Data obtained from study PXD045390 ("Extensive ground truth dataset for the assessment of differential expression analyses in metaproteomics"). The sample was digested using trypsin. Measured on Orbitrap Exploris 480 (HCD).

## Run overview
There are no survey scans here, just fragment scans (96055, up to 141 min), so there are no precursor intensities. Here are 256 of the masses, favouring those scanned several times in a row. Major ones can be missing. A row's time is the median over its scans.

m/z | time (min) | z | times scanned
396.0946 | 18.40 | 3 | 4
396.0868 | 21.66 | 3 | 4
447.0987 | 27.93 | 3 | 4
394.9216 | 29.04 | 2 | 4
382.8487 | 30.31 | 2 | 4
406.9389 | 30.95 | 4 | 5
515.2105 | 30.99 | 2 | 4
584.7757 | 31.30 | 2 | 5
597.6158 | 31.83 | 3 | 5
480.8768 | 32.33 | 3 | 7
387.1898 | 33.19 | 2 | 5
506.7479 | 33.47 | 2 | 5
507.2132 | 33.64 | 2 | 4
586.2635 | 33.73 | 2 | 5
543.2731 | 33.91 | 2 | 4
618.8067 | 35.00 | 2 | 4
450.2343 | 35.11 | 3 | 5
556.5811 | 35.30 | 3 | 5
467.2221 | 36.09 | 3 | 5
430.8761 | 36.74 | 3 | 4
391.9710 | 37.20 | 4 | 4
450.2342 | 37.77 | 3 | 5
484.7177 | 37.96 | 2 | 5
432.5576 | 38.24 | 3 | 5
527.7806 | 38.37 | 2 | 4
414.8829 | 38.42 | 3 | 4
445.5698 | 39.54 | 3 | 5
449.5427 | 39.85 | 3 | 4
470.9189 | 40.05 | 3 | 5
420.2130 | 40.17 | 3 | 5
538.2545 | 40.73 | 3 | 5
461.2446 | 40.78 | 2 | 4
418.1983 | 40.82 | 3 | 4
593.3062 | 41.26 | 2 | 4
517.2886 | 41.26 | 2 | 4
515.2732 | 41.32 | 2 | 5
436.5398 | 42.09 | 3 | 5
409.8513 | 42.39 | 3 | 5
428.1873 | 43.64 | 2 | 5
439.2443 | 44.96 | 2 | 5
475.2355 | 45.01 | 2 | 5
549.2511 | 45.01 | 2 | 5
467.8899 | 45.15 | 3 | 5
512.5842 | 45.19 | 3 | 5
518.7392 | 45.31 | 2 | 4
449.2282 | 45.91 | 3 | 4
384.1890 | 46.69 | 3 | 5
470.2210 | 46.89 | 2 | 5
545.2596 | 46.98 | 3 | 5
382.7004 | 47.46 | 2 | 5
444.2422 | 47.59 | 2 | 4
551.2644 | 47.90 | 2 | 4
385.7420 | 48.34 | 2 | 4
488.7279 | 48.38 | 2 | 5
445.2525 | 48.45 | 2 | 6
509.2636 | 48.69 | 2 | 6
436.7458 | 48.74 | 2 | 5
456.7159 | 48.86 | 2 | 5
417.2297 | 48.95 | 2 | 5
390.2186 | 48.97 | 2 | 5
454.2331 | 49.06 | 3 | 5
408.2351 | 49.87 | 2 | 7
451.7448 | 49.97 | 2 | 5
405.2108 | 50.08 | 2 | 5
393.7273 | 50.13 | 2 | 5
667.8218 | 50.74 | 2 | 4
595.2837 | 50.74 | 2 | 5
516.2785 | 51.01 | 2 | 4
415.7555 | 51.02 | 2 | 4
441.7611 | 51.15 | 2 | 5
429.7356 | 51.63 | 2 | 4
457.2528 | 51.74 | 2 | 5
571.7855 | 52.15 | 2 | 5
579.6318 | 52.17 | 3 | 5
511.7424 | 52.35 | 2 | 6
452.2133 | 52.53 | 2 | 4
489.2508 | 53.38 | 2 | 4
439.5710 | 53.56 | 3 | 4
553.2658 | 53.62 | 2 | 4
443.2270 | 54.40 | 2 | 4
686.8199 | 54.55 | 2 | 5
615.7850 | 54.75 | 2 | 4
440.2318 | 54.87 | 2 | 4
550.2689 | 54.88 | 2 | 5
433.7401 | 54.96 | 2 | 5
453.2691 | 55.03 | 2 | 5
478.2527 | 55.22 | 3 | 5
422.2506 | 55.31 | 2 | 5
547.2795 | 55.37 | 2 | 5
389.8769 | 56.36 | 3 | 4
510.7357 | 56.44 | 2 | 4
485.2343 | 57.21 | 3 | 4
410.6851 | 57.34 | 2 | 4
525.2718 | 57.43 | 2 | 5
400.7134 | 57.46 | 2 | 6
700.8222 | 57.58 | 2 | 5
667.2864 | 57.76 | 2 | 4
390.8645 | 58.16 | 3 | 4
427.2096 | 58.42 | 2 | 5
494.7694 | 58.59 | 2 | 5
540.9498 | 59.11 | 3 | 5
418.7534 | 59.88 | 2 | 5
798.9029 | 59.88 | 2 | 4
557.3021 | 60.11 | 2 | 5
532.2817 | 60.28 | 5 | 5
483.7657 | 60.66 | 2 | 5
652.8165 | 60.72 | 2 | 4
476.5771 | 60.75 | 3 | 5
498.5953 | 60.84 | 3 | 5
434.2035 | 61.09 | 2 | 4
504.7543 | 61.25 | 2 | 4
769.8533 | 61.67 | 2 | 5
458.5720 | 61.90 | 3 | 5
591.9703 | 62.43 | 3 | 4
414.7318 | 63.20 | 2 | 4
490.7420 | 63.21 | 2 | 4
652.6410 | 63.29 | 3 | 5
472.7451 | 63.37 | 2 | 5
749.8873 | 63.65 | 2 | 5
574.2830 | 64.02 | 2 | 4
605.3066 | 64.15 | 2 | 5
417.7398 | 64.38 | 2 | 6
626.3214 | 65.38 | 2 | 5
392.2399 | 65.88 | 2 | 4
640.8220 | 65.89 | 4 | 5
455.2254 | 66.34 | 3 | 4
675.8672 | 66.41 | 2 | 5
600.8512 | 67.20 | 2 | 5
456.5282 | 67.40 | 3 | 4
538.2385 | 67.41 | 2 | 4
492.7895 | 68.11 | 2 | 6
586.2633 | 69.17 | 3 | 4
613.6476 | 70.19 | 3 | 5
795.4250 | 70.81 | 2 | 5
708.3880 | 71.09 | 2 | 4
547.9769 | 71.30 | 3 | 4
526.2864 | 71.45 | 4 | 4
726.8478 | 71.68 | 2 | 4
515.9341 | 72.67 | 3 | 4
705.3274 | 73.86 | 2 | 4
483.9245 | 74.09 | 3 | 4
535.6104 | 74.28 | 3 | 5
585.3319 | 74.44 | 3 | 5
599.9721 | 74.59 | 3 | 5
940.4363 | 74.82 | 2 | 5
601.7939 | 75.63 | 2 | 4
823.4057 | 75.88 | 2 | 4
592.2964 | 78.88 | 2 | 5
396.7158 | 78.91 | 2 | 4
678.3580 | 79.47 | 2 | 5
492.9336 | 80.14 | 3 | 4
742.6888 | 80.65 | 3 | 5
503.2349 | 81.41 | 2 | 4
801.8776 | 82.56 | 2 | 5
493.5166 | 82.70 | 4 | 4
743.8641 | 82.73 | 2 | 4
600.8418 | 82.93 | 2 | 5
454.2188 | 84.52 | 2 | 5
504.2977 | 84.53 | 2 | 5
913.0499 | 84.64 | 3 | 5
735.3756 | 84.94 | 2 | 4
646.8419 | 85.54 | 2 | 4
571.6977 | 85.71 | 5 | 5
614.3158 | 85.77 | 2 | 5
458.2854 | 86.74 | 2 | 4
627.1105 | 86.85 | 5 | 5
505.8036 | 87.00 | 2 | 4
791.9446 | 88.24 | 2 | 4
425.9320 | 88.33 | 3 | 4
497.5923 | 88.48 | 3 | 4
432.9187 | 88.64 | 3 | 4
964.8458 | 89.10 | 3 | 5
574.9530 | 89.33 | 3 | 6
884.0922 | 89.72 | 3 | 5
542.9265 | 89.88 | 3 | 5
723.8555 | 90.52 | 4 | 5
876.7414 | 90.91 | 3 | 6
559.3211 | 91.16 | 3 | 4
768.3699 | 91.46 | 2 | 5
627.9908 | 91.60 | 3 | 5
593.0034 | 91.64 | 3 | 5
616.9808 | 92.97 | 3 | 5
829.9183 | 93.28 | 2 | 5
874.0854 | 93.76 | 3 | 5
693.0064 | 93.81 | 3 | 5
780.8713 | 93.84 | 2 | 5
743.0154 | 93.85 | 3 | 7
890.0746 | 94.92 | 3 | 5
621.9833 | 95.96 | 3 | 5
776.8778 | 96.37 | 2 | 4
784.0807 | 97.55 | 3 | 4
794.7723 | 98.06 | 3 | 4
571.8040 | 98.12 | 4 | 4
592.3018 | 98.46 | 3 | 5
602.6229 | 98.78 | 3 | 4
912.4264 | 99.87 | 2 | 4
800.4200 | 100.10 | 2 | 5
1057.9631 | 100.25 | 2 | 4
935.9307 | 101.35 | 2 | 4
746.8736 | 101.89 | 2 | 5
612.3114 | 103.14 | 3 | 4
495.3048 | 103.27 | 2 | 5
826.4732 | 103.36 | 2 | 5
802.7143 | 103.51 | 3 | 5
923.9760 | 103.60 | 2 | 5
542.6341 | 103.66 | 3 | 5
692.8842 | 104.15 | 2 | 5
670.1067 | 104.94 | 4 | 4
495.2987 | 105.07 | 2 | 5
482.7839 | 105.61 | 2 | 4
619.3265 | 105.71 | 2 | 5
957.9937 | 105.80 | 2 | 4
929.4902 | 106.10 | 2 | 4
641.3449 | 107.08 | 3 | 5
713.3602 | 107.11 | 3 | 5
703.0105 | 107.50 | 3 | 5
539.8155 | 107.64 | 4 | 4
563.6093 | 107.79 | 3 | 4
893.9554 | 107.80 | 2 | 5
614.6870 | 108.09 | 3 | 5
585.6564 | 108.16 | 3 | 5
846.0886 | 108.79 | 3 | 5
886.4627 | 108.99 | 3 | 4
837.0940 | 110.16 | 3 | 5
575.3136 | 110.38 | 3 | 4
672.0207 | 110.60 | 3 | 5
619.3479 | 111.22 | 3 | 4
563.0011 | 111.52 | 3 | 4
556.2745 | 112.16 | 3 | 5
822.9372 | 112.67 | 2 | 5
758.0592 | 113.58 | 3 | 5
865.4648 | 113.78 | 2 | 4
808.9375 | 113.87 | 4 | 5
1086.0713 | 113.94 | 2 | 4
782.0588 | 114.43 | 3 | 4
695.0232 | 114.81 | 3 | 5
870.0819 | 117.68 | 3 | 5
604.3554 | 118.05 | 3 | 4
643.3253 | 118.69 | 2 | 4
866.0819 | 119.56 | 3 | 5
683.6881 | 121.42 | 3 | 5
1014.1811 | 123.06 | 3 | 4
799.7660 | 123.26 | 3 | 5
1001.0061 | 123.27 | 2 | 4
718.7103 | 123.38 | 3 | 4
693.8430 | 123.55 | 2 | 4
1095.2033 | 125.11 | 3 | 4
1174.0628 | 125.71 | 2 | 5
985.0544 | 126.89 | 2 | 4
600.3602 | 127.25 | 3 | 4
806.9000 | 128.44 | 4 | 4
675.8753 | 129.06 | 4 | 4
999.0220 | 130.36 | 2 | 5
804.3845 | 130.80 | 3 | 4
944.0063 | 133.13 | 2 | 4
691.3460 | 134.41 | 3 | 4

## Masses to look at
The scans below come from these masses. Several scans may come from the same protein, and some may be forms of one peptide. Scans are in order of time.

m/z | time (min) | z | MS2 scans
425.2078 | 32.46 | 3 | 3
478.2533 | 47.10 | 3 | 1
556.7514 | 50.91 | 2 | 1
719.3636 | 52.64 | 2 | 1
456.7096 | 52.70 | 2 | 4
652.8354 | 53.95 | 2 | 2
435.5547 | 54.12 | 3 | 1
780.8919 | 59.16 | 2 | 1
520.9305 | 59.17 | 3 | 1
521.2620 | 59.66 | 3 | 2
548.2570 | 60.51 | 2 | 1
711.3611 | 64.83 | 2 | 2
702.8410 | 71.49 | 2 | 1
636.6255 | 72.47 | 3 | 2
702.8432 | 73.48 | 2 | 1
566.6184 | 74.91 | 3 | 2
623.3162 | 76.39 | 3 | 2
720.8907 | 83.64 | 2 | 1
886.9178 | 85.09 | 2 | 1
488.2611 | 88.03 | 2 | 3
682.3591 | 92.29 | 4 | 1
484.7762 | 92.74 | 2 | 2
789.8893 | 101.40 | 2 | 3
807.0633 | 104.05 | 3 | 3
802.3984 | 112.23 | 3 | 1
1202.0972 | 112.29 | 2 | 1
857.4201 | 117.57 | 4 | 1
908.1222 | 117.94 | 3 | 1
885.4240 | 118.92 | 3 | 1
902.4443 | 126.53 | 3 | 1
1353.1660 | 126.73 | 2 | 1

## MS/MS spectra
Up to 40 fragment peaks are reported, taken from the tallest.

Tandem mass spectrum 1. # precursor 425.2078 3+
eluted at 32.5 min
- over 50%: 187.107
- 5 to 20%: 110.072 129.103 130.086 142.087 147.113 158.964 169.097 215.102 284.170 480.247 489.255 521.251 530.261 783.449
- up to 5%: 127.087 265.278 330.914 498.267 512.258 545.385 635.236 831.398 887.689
Peak labels: 147.113 [y1] | 284.170 [y2] | 783.449 [y6] | 530.261 [y8++] | 215.102 [b2] | 129.103 [y1-H2O] | 130.086 [y1-NH3] | 521.251 [y8-H2O++] | 187.107 [a2] | 110.072 [imm(H)]
Putative peptide: DVEM[+15.9949]EKEIHK
Confidence: moderate
Competing matches: nothing close

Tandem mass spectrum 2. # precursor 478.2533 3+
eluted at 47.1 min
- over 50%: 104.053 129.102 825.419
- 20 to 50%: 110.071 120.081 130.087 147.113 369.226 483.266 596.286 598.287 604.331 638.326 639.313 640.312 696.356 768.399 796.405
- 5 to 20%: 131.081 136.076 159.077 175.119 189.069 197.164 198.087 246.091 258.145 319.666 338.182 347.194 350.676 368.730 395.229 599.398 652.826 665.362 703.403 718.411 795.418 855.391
Peak labels: 147.113 [y1] | 395.229 [y3] | 696.356 [y6] | 795.418 [y7] | 596.286 [y11++] | 652.826 [y12++] | 638.326 [b6] | 319.666 [b6++] | 129.102 [y1-H2O] | 130.087 [y1-NH3] | 258.145 [int. ISG] | 110.071 [imm(H)] | 120.081 [imm(F)]
Putative peptide: KISGDHVSVDTFK
Confidence: weak
Competing matches: KLSGDHVSVDTFK - weak
Leucine and isoleucine cannot be told apart here.
Likely interfering peptide: MGGLDNPPR [z=2] - 175.119 [y1] | 189.069 [b2] | 246.091 [b3] | 369.226 [y3] | 483.266 [y4] | 768.399 [y7] | 825.419 [y8]

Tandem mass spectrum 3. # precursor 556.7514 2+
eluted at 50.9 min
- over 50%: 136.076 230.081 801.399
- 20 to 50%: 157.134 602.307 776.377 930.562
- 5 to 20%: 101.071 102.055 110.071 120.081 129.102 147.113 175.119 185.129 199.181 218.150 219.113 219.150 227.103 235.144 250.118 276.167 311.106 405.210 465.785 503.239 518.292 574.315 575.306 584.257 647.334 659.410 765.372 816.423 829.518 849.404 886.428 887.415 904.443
Peak labels: 147.113 [y1] | 218.150 [y2] | 575.306 [y5] | 801.399 [y7] | 311.106 [b2] | 129.102 [y1-H2O] | 584.257 [int. PEIDE] | 102.055 [imm(E)] | 136.076 [imm(Y)]
Putative peptide: YM[+15.9949]PEIDEAK with an M+1 precursor
Confidence: very strong
Competing matches: nothing close

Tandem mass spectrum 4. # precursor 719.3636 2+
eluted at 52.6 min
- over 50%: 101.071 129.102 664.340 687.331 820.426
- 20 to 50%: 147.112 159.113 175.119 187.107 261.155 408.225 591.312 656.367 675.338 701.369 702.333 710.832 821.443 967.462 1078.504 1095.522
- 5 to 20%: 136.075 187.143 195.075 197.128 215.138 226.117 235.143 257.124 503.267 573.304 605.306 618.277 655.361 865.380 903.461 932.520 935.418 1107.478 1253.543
Peak labels: 147.112 [y1] | 261.155 [y3] | 408.225 [y4] | 664.340 [y7] | 820.426 [y9] | 967.462 [y10] | 1095.522 [y11] | 215.138 [b2] | 129.102 [y1-H2O] | 187.107 [y2-NH3] | 903.461 [y10-CH4SO] | 1078.504 [y11-NH3] | 197.128 [b2-H2O] | 187.143 [a2] | 257.124 [int. GAQ] | 101.071 [imm(Q)]
Putative peptide: LTQQM[+15.9949]GVGAQFGGK
Confidence: very strong
Competing matches: nothing close

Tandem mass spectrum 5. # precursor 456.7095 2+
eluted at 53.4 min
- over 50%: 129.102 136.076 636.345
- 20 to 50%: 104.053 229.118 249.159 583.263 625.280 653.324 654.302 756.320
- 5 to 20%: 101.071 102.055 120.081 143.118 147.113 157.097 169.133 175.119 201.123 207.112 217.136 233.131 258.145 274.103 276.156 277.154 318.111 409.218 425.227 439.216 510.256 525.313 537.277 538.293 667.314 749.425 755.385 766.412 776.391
Peak labels: 147.113 [y1] | 276.156 [y2] | 439.216 [y3] | 510.256 [y4] | 625.280 [y5] | 756.320 [y6] | 157.097 [b2] | 258.145 [y2-H2O] | 129.102 [a2] | 318.111 [int. MDA] | 102.055 [imm(E)] | 104.053 [imm(M)] | 136.076 [imm(Y)]
Putative peptide: GVMDAYEK
Confidence: very strong
Competing matches: nothing close
Likely interfering peptide: YIVQYAR [z=2] - 175.119 [y1] | 277.154 [b2] | 409.218 [y3] | 537.277 [y4] | 636.345 [y5] | 749.425 [y6]

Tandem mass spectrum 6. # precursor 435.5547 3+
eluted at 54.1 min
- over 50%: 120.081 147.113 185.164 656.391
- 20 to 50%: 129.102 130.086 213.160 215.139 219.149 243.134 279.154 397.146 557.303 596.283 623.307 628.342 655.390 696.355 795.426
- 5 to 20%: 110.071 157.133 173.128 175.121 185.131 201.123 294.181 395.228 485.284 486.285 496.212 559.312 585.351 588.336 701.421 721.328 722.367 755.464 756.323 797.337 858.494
Peak labels: 147.113 [y1] | 294.181 [y2] | 395.228 [y3] | 696.355 [y6] | 795.426 [y7] | 596.283 [y11++] | 201.123 [b2] | 129.102 [y1-H2O] | 130.086 [y1-NH3] | 173.128 [a2] | 397.146 [int. SGDH] | 110.071 [imm(H)] | 120.081 [imm(F)]
Putative peptide: ISGDHVSVDTFK
Confidence: weak
Competing matches: LSGDHVSVDTFK - weak
Leucine and isoleucine cannot be told apart here.

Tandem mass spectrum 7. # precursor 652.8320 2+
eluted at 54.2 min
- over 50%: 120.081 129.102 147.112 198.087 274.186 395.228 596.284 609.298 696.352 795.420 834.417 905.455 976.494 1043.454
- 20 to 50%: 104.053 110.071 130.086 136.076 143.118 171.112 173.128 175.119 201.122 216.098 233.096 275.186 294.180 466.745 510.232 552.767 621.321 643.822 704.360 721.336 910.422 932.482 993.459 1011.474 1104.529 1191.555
Peak labels: 147.112 [y1] | 294.180 [y2] | 395.228 [y3] | 696.352 [y6] | 795.420 [y7] | 932.482 [y8] | 466.745 [y8++] | 1104.529 [y10] | 552.767 [y10++] | 1191.555 [y11] | 596.284 [y11++] | 201.122 [b2] | 510.232 [b5] | 609.298 [b6] | 910.422 [b9] | 1011.474 [b10] | 129.102 [y1-H2O] | 130.086 [y1-NH3] | 993.459 [b10-H2O] | 173.128 [a2] | 643.822 [prec-H2O++] | 110.071 [imm(H)] | 120.081 [imm(F)]
Putative peptide: ISGDHVSVDTFK
Confidence: weak
Competing matches: LSGDHVSVDTFK - weak
Leucine and isoleucine cannot be told apart here.

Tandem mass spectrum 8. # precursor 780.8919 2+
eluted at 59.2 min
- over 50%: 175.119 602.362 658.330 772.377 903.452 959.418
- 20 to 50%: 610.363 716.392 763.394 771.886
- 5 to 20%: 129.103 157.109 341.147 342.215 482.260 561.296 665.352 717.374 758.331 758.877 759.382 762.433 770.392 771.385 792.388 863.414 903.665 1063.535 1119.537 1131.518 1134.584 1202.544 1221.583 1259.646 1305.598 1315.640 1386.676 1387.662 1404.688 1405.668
Peak labels: 175.119 [y1] | 602.362 [y6] | 903.452 [y9] | 1119.537 [y11] | 1305.598 [y12] | 1404.688 [y13] | 658.330 [b5] | 959.418 [b8] | 1131.518 [b10] | 1202.544 [b11] | 1315.640 [b12] | 1386.676 [b13] | 157.109 [y1-H2O] | 342.215 [y3-NH3] | 1387.662 [y13-NH3] | 771.886 [prec-H2O++] | 772.377 [prec-NH3++]
Putative peptide: RVWTDGEDTAALAR
Confidence: very strong
Competing matches: nothing close

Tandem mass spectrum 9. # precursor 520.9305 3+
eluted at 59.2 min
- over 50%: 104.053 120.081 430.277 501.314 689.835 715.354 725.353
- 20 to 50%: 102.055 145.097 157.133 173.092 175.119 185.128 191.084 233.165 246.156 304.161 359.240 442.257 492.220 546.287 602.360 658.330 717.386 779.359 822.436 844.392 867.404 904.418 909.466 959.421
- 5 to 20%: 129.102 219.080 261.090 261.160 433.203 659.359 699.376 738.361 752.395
The same neutral mass as scan 8, at another charge and at about the same time. Recurring here: that scan's b5, b8, y1 and y6.
Peak labels: 175.119 [y1] | 246.156 [y2] | 359.240 [y3] | 430.277 [y4] | 501.314 [y5] | 602.360 [y6] | 717.386 [y7] | 442.257 [b3] | 658.330 [b5] | 715.354 [b6] | 844.392 [b7] | 959.421 [b8] | 699.376 [y7-H2O] | 120.081 [b2-NH3++] | 102.055 [imm(E)]
Putative peptide: RVWTDGEDTAALAR
Confidence: very strong
Competing matches: nothing close

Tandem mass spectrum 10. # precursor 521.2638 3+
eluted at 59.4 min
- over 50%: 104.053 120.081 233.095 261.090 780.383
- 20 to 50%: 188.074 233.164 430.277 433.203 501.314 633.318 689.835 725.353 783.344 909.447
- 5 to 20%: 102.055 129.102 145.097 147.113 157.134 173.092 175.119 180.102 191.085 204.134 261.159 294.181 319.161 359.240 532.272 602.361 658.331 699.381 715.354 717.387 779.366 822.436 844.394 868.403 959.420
Peak labels: 175.119 [y1] | 359.240 [y3] | 430.277 [y4] | 501.314 [y5] | 602.361 [y6] | 717.387 [y7] | 658.331 [b5] | 715.354 [b6] | 844.394 [b7] | 959.420 [b8] | 699.381 [y7-H2O] | 120.081 [b2-NH3++] | 102.055 [imm(E)]
Putative peptide: RVWTDGEDTAALAR with an M+1 precursor
Confidence: very strong
Competing matches: nothing close

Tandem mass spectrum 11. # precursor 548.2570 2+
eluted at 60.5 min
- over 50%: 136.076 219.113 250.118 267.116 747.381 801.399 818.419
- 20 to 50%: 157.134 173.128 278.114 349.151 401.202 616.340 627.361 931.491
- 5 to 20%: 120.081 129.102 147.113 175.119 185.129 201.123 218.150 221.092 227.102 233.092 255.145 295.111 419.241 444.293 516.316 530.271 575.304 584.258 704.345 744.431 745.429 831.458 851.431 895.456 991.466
Peak labels: 147.113 [y1] | 218.150 [y2] | 575.304 [y5] | 704.345 [y6] | 801.399 [y7] | 401.202 [y7++] | 295.111 [b2] | 129.102 [y1-H2O] | 201.123 [y2-NH3] | 267.116 [a2] | 584.258 [int. PEIDE] | 136.076 [imm(Y)]
Putative peptide: YMPEIDEAK
Confidence: very strong
Competing matches: nothing close
Likely interfering peptide: NYAMGDVVAR [z=2] - 175.119 [y1] | 278.114 [b2] | 349.151 [b3] | 444.293 [y4] | 616.340 [y6] | 747.381 [y7] | 818.419 [y8]

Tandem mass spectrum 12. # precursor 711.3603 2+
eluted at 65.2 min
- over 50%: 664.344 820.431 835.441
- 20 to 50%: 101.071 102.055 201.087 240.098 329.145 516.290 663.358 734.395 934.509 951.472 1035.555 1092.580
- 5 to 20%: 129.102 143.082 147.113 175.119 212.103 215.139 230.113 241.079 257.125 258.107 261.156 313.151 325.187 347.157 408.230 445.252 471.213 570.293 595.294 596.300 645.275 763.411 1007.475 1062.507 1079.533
Relative to scan 4, this peptide measures about 16.01 Da lighter. Shared peaks include scan 4's b2, y1, y3, y4, y7 and y9. Moved by the same mass: that scan's y10 to 951.472, y11 to 1079.533.
Peak labels: 147.113 [y1] | 261.156 [y3] | 408.230 [y4] | 664.344 [y7] | 763.411 [y8] | 820.431 [y9] | 951.472 [y10] | 1079.533 [y11] | 215.139 [b2] | 129.102 [y1-H2O] | 1062.507 [y11-NH3] | 325.187 [b3-H2O] | 257.125 [int. GAQ] | 101.071 [imm(Q)]
Putative peptide: LTQQMGVGAQFGGK
Confidence: very strong
Competing matches: nothing close
Likely interfering peptide: AASTGTVTAFAGAAAR [z=2] - 143.082 [b2] | 175.119 [y1] | 230.113 [b3] | 445.252 [y5] | 516.290 [y6] | 663.358 [y7] | 734.395 [y8] | 835.441 [y9] | 934.509 [y10] | 1035.555 [y11] | 1092.580 [y12]

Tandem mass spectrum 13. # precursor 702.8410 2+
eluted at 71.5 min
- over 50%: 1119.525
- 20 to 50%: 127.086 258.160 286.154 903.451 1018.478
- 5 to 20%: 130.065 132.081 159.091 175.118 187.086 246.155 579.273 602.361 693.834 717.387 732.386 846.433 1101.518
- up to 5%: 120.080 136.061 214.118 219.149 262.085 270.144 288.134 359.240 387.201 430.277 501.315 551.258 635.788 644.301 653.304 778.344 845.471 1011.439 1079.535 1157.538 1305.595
Against scan 8, the neutral mass is about 156.10 Da lighter. The peaks in common include scan 8's y1, y6, y9, y11 and y12.
Peak labels: 175.118 [y1] | 246.155 [y2] | 359.240 [y3] | 430.277 [y4] | 501.315 [y5] | 602.361 [y6] | 717.387 [y7] | 846.433 [y8] | 903.451 [y9] | 1018.478 [y10] | 1119.525 [y11] | 1305.595 [y12] | 653.304 [y12++] | 286.154 [b2] | 387.201 [b3] | 1101.518 [y11-H2O] | 551.258 [y11-H2O++] | 644.301 [y12-H2O++] | 258.160 [a2] | 693.834 [prec-H2O++] | 288.134 [int. WT] | 159.091 [imm(W)]
Putative peptide: VWTDGEDTAALAR
Confidence: very strong
Competing matches: nothing close
Likely interfering peptide: AAALSM[+15.9949]IPTSTGAAK [z=2] - 214.118 [b3] | 732.386 [y8] | 845.471 [y9] | 1079.535 [y11]

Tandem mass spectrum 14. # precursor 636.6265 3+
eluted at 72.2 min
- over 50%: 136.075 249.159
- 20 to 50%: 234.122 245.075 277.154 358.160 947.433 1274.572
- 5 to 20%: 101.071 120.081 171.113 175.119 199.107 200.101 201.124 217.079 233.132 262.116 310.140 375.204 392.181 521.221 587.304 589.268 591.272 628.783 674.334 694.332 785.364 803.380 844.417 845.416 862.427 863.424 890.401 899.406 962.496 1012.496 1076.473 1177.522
Peak labels: 175.119 [y1] | 587.304 [y5] | 674.334 [y6] | 803.380 [y7] | 890.401 [y8] | 947.433 [y9] | 1076.473 [y10] | 1177.522 [y11] | 589.268 [y11++] | 1274.572 [y12] | 694.332 [y13++] | 277.154 [b2] | 392.181 [b3] | 521.221 [b4] | 785.364 [y7-H2O] | 628.783 [y12-H2O++] | 249.159 [a2] | 171.113 [int. PT-CO] | 199.107 [int. PT] | 217.079 [int. SE] | 245.075 [int. DE] | 358.160 [int. LDE] | 120.081 [imm(F)] | 136.075 [imm(Y)]
Putative peptide: YLDELPTEGSESGHAFR
Confidence: strong
Competing matches: nothing close

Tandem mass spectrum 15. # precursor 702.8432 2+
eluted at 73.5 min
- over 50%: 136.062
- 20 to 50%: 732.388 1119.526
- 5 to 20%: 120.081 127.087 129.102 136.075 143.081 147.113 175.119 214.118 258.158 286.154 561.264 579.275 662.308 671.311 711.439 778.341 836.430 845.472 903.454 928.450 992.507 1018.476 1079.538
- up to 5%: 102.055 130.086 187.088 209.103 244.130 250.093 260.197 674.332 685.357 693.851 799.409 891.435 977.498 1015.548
The same precursor as scan 13, but 2 min later. The peaks in common include that scan's b2, y1, y9, y10 and y11.
Peak labels: 175.119 [y1] | 903.454 [y9] | 1018.476 [y10] | 1119.526 [y11] | 286.154 [b2] | 258.158 [a2] | 102.055 [imm(E)]
Putative peptide: VWTDGEDTAALAR
Confidence: strong
Competing matches: nothing close
Likely interfering peptide: AAALSM[+15.9949]IPTSTGAAK [z=2] - 143.081 [b2] | 147.113 [y1] | 214.118 [b3] | 732.388 [y8] | 845.472 [y9] | 992.507 [y10] | 1079.538 [y11]

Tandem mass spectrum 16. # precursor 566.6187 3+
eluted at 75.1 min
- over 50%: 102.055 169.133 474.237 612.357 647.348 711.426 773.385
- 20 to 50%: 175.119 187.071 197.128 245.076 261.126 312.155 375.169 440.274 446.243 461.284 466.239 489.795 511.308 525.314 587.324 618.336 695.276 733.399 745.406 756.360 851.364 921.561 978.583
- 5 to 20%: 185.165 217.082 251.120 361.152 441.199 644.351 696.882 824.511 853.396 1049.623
Peak labels: 175.119 [y1] | 695.276 [y6] | 851.364 [y8] | 466.239 [b5] | 733.399 [b8]
Putative peptide: HGASLPIGLGVSC[+57.0215]SADR with an M+1 precursor
Confidence: moderate
Competing matches: nothing close

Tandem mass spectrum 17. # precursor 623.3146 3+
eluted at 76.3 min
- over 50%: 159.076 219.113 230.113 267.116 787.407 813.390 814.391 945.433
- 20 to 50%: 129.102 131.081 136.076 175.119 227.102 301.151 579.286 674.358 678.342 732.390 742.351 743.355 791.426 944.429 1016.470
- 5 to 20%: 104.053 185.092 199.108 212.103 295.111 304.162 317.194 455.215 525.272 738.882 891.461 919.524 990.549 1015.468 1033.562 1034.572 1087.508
Against scan 11, the neutral mass is about 772.42 Da heavier. The peaks in common include scan 11's b2. Moved by the same mass, divided by the ion's charge: scan 11's y1 to 919.524 (y8 here), y7++ to 787.407 (y14++ here).
Peak labels: 175.119 [y1] | 678.342 [y6] | 791.426 [y7] | 919.524 [y8] | 990.549 [y9] | 674.358 [y12++] | 738.882 [y13++] | 787.407 [y14++] | 525.272 [y14+++] | 295.111 [b2] | 267.116 [a2] | 455.215 [int. PEID] | 104.053 [imm(M)] | 136.076 [imm(Y)]
Putative peptide: YMPEIDEAKLSESTVR
Confidence: strong
Competing matches: nothing close
Likely interfering peptide: SAAAMAYFDAAR [z=2] - 159.076 [b2] | 230.113 [b3] | 301.151 [b4] | 317.194 [y3] | 579.286 [y5] | 742.351 [y6] | 813.390 [y7] | 944.429 [y8] | 1015.468 [y9]

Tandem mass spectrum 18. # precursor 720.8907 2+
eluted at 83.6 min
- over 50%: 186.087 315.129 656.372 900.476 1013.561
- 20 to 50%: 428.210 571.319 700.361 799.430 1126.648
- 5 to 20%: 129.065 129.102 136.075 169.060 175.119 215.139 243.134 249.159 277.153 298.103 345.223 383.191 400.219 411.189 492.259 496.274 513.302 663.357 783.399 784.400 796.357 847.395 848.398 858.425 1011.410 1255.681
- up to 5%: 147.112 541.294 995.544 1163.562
Peak labels: 175.119 [y1] | 345.223 [y3] | 571.319 [y5] | 700.361 [y6] | 799.430 [y7] | 400.219 [y7++] | 900.476 [y8] | 1013.561 [y9] | 1126.648 [y10] | 1255.681 [y11] | 186.087 [b2] | 315.129 [b3] | 428.210 [b4] | 541.294 [b5] | 995.544 [y9-H2O] | 169.060 [b2-NH3] | 298.103 [b3-NH3] | 411.189 [b4-NH3] | 513.302 [a5] | 215.139 [int. LT] | 243.134 [int. EI]
Putative peptide: GQEILTVEPEGIR
Confidence: very strong
Competing matches: nothing close

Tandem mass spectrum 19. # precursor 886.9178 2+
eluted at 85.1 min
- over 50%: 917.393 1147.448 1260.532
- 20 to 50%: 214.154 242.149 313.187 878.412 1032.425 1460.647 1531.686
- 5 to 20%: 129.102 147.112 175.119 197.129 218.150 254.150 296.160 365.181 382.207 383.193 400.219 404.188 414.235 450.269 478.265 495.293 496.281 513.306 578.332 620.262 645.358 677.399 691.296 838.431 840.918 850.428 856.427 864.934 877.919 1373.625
Peak labels: 175.119 [y1] | 404.188 [y3] | 620.262 [y5] | 691.296 [y6] | 917.393 [y8] | 1032.425 [y9] | 1147.448 [y10] | 1260.532 [y11] | 1373.625 [y12] | 1460.647 [y13] | 1531.686 [y14] | 242.149 [b2] | 313.187 [b3] | 400.219 [b4] | 513.306 [b5] | 296.160 [b3-NH3] | 382.207 [b4-H2O] | 383.193 [b4-NH3] | 495.293 [b5-H2O] | 496.281 [b5-NH3] | 838.431 [b8-H2O] | 214.154 [a2] | 877.919 [prec-H2O++] | 878.412 [prec-NH3++]
Putative peptide: QLASILDDPEATDNDR
Confidence: very strong
Competing matches: nothing close

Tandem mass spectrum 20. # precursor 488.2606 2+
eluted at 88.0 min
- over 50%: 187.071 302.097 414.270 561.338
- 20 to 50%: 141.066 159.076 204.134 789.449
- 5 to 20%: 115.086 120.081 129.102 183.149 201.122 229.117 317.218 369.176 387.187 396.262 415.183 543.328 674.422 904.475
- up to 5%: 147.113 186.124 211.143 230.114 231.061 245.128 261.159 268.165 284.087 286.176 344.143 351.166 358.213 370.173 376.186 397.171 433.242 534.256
Peak labels: 147.113 [y1] | 204.134 [y2] | 317.218 [y3] | 414.270 [y4] | 561.338 [y5] | 674.422 [y6] | 789.449 [y7] | 904.475 [y8] | 187.071 [b2] | 302.097 [b3] | 415.183 [b4] | 129.102 [y1-H2O] | 186.124 [y2-H2O] | 396.262 [y4-H2O] | 284.087 [b3-H2O] | 397.171 [b4-H2O] | 159.076 [a2] | 387.187 [a4] | 183.149 [int. PL-CO] | 201.122 [int. DL-CO] | 211.143 [int. PL] | 229.117 [int. DL] | 231.061 [int. DD] | 245.128 [int. FP] | 261.159 [int. LF] | 268.165 [int. PLG] | 344.143 [int. DDL] | 358.213 [int. LFP] | 376.186 [int. DLF] | 120.081 [imm(F)]
Putative peptide: ADDLFPLGK
Confidence: very strong
Competing matches: nothing close

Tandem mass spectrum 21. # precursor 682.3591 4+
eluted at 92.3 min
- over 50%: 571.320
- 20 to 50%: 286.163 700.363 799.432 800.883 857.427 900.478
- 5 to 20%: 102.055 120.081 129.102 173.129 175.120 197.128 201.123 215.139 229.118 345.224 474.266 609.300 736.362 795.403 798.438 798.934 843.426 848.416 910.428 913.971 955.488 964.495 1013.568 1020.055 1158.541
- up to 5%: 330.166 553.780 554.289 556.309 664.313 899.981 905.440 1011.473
Peak labels: 175.120 [y1] | 345.224 [y3] | 474.266 [y4] | 571.320 [y5] | 286.163 [y5++] | 700.363 [y6] | 799.432 [y7] | 900.478 [y8] | 1013.568 [y9] | 201.123 [b2] | 609.300 [b6] | 795.403 [b8] | 910.428 [b9] | 1011.473 [b10] | 1158.541 [b11] | 736.362 [b14++] | 800.883 [b15++] | 857.427 [b16++] | 913.971 [b17++] | 964.495 [b18++] | 554.289 [y5-NH3] | 899.981 [y16-H2O++] | 848.416 [b16-H2O++] | 955.488 [b18-H2O++] | 173.129 [a2] | 197.128 [int. LT-H2O] | 215.139 [int. LT] | 229.118 [int. VE] | 330.166 [int. TVE] | 102.055 [imm(E)] | 120.081 [imm(F)]
Putative peptide: ISGDHVSVDTFKGQEILTVEPEGIR
Confidence: weak
Competing matches: LSGDHVSVDTFKGQEILTVEPEGIR - weak
Leucine and isoleucine cannot be told apart here.

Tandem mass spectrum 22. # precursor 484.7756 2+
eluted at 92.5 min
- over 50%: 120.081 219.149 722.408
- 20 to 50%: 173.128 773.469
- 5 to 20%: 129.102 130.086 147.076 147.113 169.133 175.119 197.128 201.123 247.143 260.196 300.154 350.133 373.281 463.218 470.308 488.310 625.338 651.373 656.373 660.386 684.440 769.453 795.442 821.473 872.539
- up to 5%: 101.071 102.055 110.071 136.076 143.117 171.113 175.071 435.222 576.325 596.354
Peak labels: 147.113 [y1] | 260.196 [y2] | 373.281 [y3] | 488.310 [y4] | 651.373 [y5] | 722.408 [y6] | 821.473 [y7] | 247.143 [b2] | 129.102 [y1-H2O] | 130.086 [y1-NH3] | 219.149 [a2] | 143.117 [int. VA-CO] | 171.113 [int. VA] | 350.133 [int. AYD] | 463.218 [int. AYDL] | 120.081 [imm(F)] | 136.076 [imm(Y)]
Putative peptide: FVAYDLLK
Confidence: very strong
Competing matches: nothing close

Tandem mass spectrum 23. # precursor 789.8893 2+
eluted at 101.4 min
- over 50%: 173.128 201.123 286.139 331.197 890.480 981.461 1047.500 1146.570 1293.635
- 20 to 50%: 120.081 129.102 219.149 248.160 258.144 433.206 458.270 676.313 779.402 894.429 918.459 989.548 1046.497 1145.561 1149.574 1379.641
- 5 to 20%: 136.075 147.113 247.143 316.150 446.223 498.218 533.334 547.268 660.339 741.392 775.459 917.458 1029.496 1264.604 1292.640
Peak labels: 147.113 [y1] | 331.197 [y3] | 446.223 [y4] | 547.268 [y5] | 676.313 [y6] | 917.458 [y8] | 1046.497 [y9] | 1145.561 [y10] | 1292.640 [y11] | 286.139 [b3] | 433.206 [b4] | 129.102 [y1-H2O] | 258.144 [a3] | 120.081 [imm(F)] | 918.459 [y8 isotope] | 1047.500 [y9 isotope] | 1146.570 [y10 isotope] | 1293.635 [y11 isotope]
Putative peptide: DGIFVEQLETDPSK with an M+1 precursor
Confidence: very strong
Competing matches: nothing close

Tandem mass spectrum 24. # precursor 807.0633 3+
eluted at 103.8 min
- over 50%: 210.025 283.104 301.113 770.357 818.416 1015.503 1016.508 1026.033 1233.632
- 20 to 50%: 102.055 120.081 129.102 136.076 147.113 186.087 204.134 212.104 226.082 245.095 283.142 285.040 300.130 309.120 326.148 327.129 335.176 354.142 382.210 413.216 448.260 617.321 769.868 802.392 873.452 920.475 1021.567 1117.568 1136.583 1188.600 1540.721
Peak labels: 147.113 [y1] | 204.134 [y2] | 335.176 [y3] | 448.260 [y4] | 769.868 [y14++] | 1117.568 [y22++] | 186.087 [b2] | 300.130 [b3] | 413.216 [b4] | 129.102 [y1-H2O] | 283.104 [b3-NH3]
Putative peptide: NANIAAGGVLPM[+15.9949]C[+57.0215]QDTGTAIIMGK
Confidence: weak
Competing matches: NANISAGGVLPMC[+57.0215]QDTGTAIIMGK - weak
The evidence is split between these peptides.

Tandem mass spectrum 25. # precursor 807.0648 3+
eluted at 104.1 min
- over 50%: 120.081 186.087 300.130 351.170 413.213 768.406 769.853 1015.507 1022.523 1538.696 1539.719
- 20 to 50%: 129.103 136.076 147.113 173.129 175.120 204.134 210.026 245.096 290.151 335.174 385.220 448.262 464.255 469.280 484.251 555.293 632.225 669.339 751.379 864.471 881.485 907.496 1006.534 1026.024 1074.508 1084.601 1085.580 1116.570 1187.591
Peak labels: 147.113 [y1] | 204.134 [y2] | 351.170 [y3] | 464.255 [y4] | 907.496 [y9] | 1022.523 [y10] | 1538.696 [y14] | 769.853 [y14++] | 186.087 [b2] | 300.130 [b3] | 413.213 [b4] | 484.251 [b5] | 555.293 [b6] | 669.339 [b8] | 768.406 [b9] | 881.485 [b10] | 129.103 [y1-H2O] | 751.379 [b9-NH3] | 864.471 [b10-NH3] | 385.220 [a4]
Putative peptide: NANIAAGGVLPMC[+57.0215]QDTGTAIIM[+15.9949]GK
Confidence: strong
Competing matches: nothing close

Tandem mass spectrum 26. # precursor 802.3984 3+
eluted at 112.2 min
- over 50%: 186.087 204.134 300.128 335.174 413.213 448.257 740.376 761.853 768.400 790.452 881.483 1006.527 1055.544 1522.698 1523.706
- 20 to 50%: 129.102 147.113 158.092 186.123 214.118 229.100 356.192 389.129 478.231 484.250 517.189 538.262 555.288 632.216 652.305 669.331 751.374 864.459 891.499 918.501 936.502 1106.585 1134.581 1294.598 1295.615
Peak labels: 147.113 [y1] | 204.134 [y2] | 335.174 [y3] | 448.257 [y4] | 790.452 [y8] | 891.499 [y9] | 1006.527 [y10] | 1134.581 [y11] | 1294.598 [y12] | 1522.698 [y14] | 761.853 [y14++] | 186.087 [b2] | 300.128 [b3] | 413.213 [b4] | 484.250 [b5] | 555.288 [b6] | 669.331 [b8] | 768.400 [b9] | 881.483 [b10] | 129.102 [y1-H2O] | 186.123 [y2-H2O] | 538.262 [b6-NH3] | 652.305 [b8-NH3] | 751.374 [b9-NH3] | 864.459 [b10-NH3] | 158.092 [a2] | 214.118 [int. GGV] | 229.100 [int. PM] | 389.129 [int. PMC[+57.0215]] | 517.189 [int. PMC[+57.0215]Q] | 632.216 [int. PMC[+57.0215]QD] | 1523.706 [y14 isotope]
Putative peptide: NANIAAGGVLPMC[+57.0215]QDTGTAIIMGK with an M+2 precursor
Confidence: very strong
Competing matches: nothing close

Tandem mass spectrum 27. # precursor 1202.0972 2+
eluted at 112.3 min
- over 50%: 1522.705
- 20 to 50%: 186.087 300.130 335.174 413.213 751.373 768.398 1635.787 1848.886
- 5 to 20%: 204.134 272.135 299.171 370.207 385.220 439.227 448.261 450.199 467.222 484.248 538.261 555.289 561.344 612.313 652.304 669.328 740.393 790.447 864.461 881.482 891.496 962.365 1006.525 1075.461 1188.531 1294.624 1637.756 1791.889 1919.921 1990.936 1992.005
Against scan 25, this peptide measures about 15.99 Da lighter. Shared peaks include that scan's b3, b4, b5, b6, b8, b9, b10 and y2. Moved by the same mass: that scan's y3 to 335.174, y4 to 448.261, y9 to 891.496, y10 to 1006.525, y14 to 1522.705.
Peak labels: 204.134 [y2] | 335.174 [y3] | 448.261 [y4] | 561.344 [y5] | 790.447 [y8] | 891.496 [y9] | 1006.525 [y10] | 1294.624 [y12] | 1522.705 [y14] | 1635.787 [y15] | 1791.889 [y17] | 1848.886 [y18] | 1919.921 [y19] | 186.087 [b2] | 300.130 [b3] | 413.213 [b4] | 484.248 [b5] | 555.289 [b6] | 612.313 [b7] | 669.328 [b8] | 768.398 [b9] | 881.482 [b10] | 467.222 [b5-NH3] | 538.261 [b6-NH3] | 652.304 [b8-NH3] | 751.373 [b9-NH3] | 864.461 [b10-NH3] | 272.135 [a3] | 385.220 [a4] | 299.171 [int. ANI] | 370.207 [int. ANIA]
Putative peptide: NANIAAGGVLPMC[+57.0215]QDTGTAIIMGK
Confidence: very strong
Competing matches: nothing close

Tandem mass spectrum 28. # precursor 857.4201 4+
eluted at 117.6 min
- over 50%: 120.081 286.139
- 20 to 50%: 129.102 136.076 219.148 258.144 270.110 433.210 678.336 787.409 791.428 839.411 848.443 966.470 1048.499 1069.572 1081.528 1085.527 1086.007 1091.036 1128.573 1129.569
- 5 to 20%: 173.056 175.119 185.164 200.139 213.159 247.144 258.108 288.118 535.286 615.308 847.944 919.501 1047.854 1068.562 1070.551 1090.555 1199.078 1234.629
Compared with scan 17, this peptide measures about 1558.73 Da heavier. Shared peaks include that scan's y1, y6, y7 and y14++.
Peak labels: 175.119 [y1] | 678.336 [y6] | 791.428 [y7] | 1234.629 [y11] | 787.409 [y14++] | 1090.555 [y19++] | 1047.854 [y27+++] | 1085.527 [y28+++] | 173.056 [b2] | 286.139 [b3] | 433.210 [b4] | 1081.528 [y19-H2O++] | 258.144 [a3] | 200.139 [int. AK] | 219.148 [int. FV-CO] | 247.144 [int. FV] | 258.108 [int. EQ] | 120.081 [imm(F)] | 136.076 [imm(Y)]
Putative peptide: DGIFVEQLETDPSKYMPEIDEAKLSESTVR
Confidence: strong
Competing matches: nothing close

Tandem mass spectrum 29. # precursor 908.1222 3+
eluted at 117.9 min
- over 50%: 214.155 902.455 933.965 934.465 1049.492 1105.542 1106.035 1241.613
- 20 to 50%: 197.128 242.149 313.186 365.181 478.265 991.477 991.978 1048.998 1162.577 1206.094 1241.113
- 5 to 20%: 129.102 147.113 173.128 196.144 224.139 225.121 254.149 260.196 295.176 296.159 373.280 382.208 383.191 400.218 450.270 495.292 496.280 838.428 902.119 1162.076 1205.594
Compared with scan 19, this peptide measures about 949.52 Da heavier. Recurring here: that scan's b2, b3 and b4.
Peak labels: 147.113 [y1] | 260.196 [y2] | 373.280 [y3] | 933.965 [y16++] | 991.477 [y17++] | 1048.998 [y18++] | 1105.542 [y19++] | 1162.076 [y20++] | 1205.594 [y21++] | 1241.113 [y22++] | 242.149 [b2] | 313.186 [b3] | 400.218 [b4] | 129.102 [y1-H2O] | 224.139 [b2-H2O] | 225.121 [b2-NH3] | 295.176 [b3-H2O] | 296.159 [b3-NH3] | 382.208 [b4-H2O] | 383.191 [b4-NH3] | 495.292 [b5-H2O] | 496.280 [b5-NH3] | 838.428 [b8-H2O] | 991.978 [b18-H2O++] | 214.155 [a2] | 902.119 [prec-H2O+++] | 902.455 [prec-NH3+++] | 934.465 [y16++ isotope] | 1049.492 [y18++ isotope] | 1106.035 [y19++ isotope] | 1162.577 [y20++ isotope] | 1206.094 [y21++ isotope] | 1241.613 [y22++ isotope]
Putative peptide: QLASILDDPEATDNDRFVAYDLLK
Confidence: strong
Competing matches: nothing close

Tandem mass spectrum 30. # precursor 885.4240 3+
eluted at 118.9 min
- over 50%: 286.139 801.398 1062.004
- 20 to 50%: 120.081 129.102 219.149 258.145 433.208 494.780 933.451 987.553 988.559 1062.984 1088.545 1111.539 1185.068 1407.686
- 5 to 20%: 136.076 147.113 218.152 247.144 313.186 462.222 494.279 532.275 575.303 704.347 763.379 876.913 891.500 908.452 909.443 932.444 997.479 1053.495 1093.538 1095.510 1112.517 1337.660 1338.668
Relative to scan 28, this peptide measures about 772.40 Da lighter. The peaks in common include that scan's b3 and b4. Moved by the same mass: scan 28's y11 to 462.222 (y4 here).
Peak labels: 147.113 [y1] | 218.152 [y2] | 462.222 [y4] | 575.303 [y5] | 704.347 [y6] | 801.398 [y7] | 932.444 [y8] | 1095.510 [y9] | 1407.686 [y12] | 876.913 [y15++] | 933.451 [y16++] | 997.479 [y17++] | 1062.004 [y18++] | 1111.539 [y19++] | 1185.068 [y20++] | 286.139 [b3] | 433.208 [b4] | 532.275 [b5] | 129.102 [y1-H2O] | 1053.495 [y18-NH3++] | 258.145 [a3] | 219.149 [int. FV-CO] | 247.144 [int. FV] | 313.186 [int. PSK] | 120.081 [imm(F)] | 136.076 [imm(Y)]
Putative peptide: DGIFVEQLETDPSKYMPEIDEAK
Confidence: very strong
Competing matches: nothing close

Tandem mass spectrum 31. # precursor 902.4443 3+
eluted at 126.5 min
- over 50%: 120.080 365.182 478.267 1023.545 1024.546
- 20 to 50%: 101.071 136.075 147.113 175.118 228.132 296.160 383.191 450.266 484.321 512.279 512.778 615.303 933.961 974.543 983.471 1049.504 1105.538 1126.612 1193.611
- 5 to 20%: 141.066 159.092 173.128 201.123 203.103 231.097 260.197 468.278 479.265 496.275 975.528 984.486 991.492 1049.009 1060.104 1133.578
Against scan 29, the neutral mass is about 17.03 Da lighter. The peaks in common include scan 29's y1, y2, y16++, y17++, y18++ and y19++. Moved by the same mass: that scan's b3 to 296.160, b4 to 383.191.
Peak labels: 147.113 [y1] | 260.197 [y2] | 933.961 [y16++] | 991.492 [y17++] | 1049.009 [y18++] | 1105.538 [y19++] | 296.160 [b3] | 383.191 [b4] | 496.275 [b5] | 365.182 [b4-H2O] | 478.267 [b5-H2O] | 983.471 [b18-H2O++] | 468.278 [a5] | 173.128 [int. SI-CO] | 201.123 [int. SI] | 101.071 [imm(Q)] | 120.080 [imm(F)] | 136.075 [imm(Y)] | 1049.504 [y18++ isotope]
Putative peptide: [-17.0265]-QLASILDDPEATDNDRFVAYDLLK
Confidence: strong
Competing matches: nothing close

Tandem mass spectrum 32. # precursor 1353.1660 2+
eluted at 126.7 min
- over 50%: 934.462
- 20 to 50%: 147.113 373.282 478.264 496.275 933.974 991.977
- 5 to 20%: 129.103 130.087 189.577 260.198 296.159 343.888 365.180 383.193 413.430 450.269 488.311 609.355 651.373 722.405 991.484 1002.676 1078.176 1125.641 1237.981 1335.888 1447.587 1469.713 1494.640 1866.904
The same neutral mass as scan 31, at another charge and at about the same time. Recurring here: that scan's b3, b4, b5, y1, y2, y16++ and y17++.
Peak labels: 147.113 [y1] | 260.198 [y2] | 373.282 [y3] | 488.311 [y4] | 651.373 [y5] | 722.405 [y6] | 1866.904 [y16] | 933.974 [y16++] | 991.484 [y17++] | 296.159 [b3] | 383.193 [b4] | 496.275 [b5] | 609.355 [b6] | 129.103 [y1-H2O] | 130.087 [y1-NH3] | 365.180 [b4-H2O] | 478.264 [b5-H2O]
Putative peptide: [-17.0265]-QLASILDDPEATDNDRFVAYDLLK
Confidence: very strong
Competing matches: nothing close

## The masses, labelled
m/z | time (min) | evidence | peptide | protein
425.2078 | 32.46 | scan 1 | DVEM[+15.9949]EKEIHK (uncertain) | fumA, if the peptide is right
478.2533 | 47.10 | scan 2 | KISGDHVSVDTFK (I or L uncertain) | fumA
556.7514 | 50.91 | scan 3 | YM[+15.9949]PEIDEAK with an M+1 precursor | fumA
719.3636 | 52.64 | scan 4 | LTQQM[+15.9949]GVGAQFGGK | fumA
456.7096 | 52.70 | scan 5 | GVMDAYEK | fumA
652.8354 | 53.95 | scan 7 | ISGDHVSVDTFK (I or L uncertain) | fumA
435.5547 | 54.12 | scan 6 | ISGDHVSVDTFK (I or L uncertain) | fumA
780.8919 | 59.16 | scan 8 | RVWTDGEDTAALAR | fumA
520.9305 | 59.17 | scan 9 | RVWTDGEDTAALAR | fumA
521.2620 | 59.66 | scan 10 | RVWTDGEDTAALAR with an M+1 precursor | fumA
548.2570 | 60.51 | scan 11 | YMPEIDEAK | fumA
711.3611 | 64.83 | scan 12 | LTQQMGVGAQFGGK | fumA
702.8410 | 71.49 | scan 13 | VWTDGEDTAALAR | fumA
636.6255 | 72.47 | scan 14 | YLDELPTEGSESGHAFR | fumA
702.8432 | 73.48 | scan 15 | VWTDGEDTAALAR | fumA
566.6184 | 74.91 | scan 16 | HGASLPIGLGVSC[+57.0215]SADR with an M+1 precursor (uncertain) | fumA, if the peptide is right
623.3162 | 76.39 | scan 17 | YMPEIDEAKLSESTVR | fumA
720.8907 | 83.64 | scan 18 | GQEILTVEPEGIR | fumA
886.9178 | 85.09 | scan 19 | QLASILDDPEATDNDR | fumA
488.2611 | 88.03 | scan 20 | ADDLFPLGK | fumA
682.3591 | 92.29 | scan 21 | ISGDHVSVDTFKGQEILTVEPEGIR (I or L uncertain) | fumA
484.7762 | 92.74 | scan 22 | FVAYDLLK | fumA
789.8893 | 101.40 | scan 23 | DGIFVEQLETDPSK with an M+1 precursor | fumA
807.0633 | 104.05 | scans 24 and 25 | NANIAAGGVLPMC[+57.0215]QDTGTAIIM[+15.9949]GK | fumA
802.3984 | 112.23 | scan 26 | NANIAAGGVLPMC[+57.0215]QDTGTAIIMGK with an M+2 precursor | fumA
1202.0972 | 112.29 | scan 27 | NANIAAGGVLPMC[+57.0215]QDTGTAIIMGK | fumA
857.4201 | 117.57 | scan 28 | DGIFVEQLETDPSKYMPEIDEAKLSESTVR | fumA
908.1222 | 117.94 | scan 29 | QLASILDDPEATDNDRFVAYDLLK | fumA
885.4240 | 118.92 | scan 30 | DGIFVEQLETDPSKYMPEIDEAK | fumA
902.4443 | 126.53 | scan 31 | [-17.0265]-QLASILDDPEATDNDRFVAYDLLK | fumA
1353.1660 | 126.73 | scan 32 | [-17.0265]-QLASILDDPEATDNDRFVAYDLLK | fumA

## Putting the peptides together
- Scans 2, 3, 4, 5, 6, 7, 8, 9, 10, 11, 12, 13, 14, 15, 17, 18, 19, 20, 21, 22, 23, 25, 26, 27, 28, 29, 30, 31 and 32: 19 peptides of Fumarate hydratase class I (fumA, Q1MFT1, Rhizobium johnstonii). These scans cover residues 2-10, 17-42, 63-110, 114-135, 246-262, 273-286 and 325-354 of its 535 residues. Scans 1, 16 and 24 may belong here too.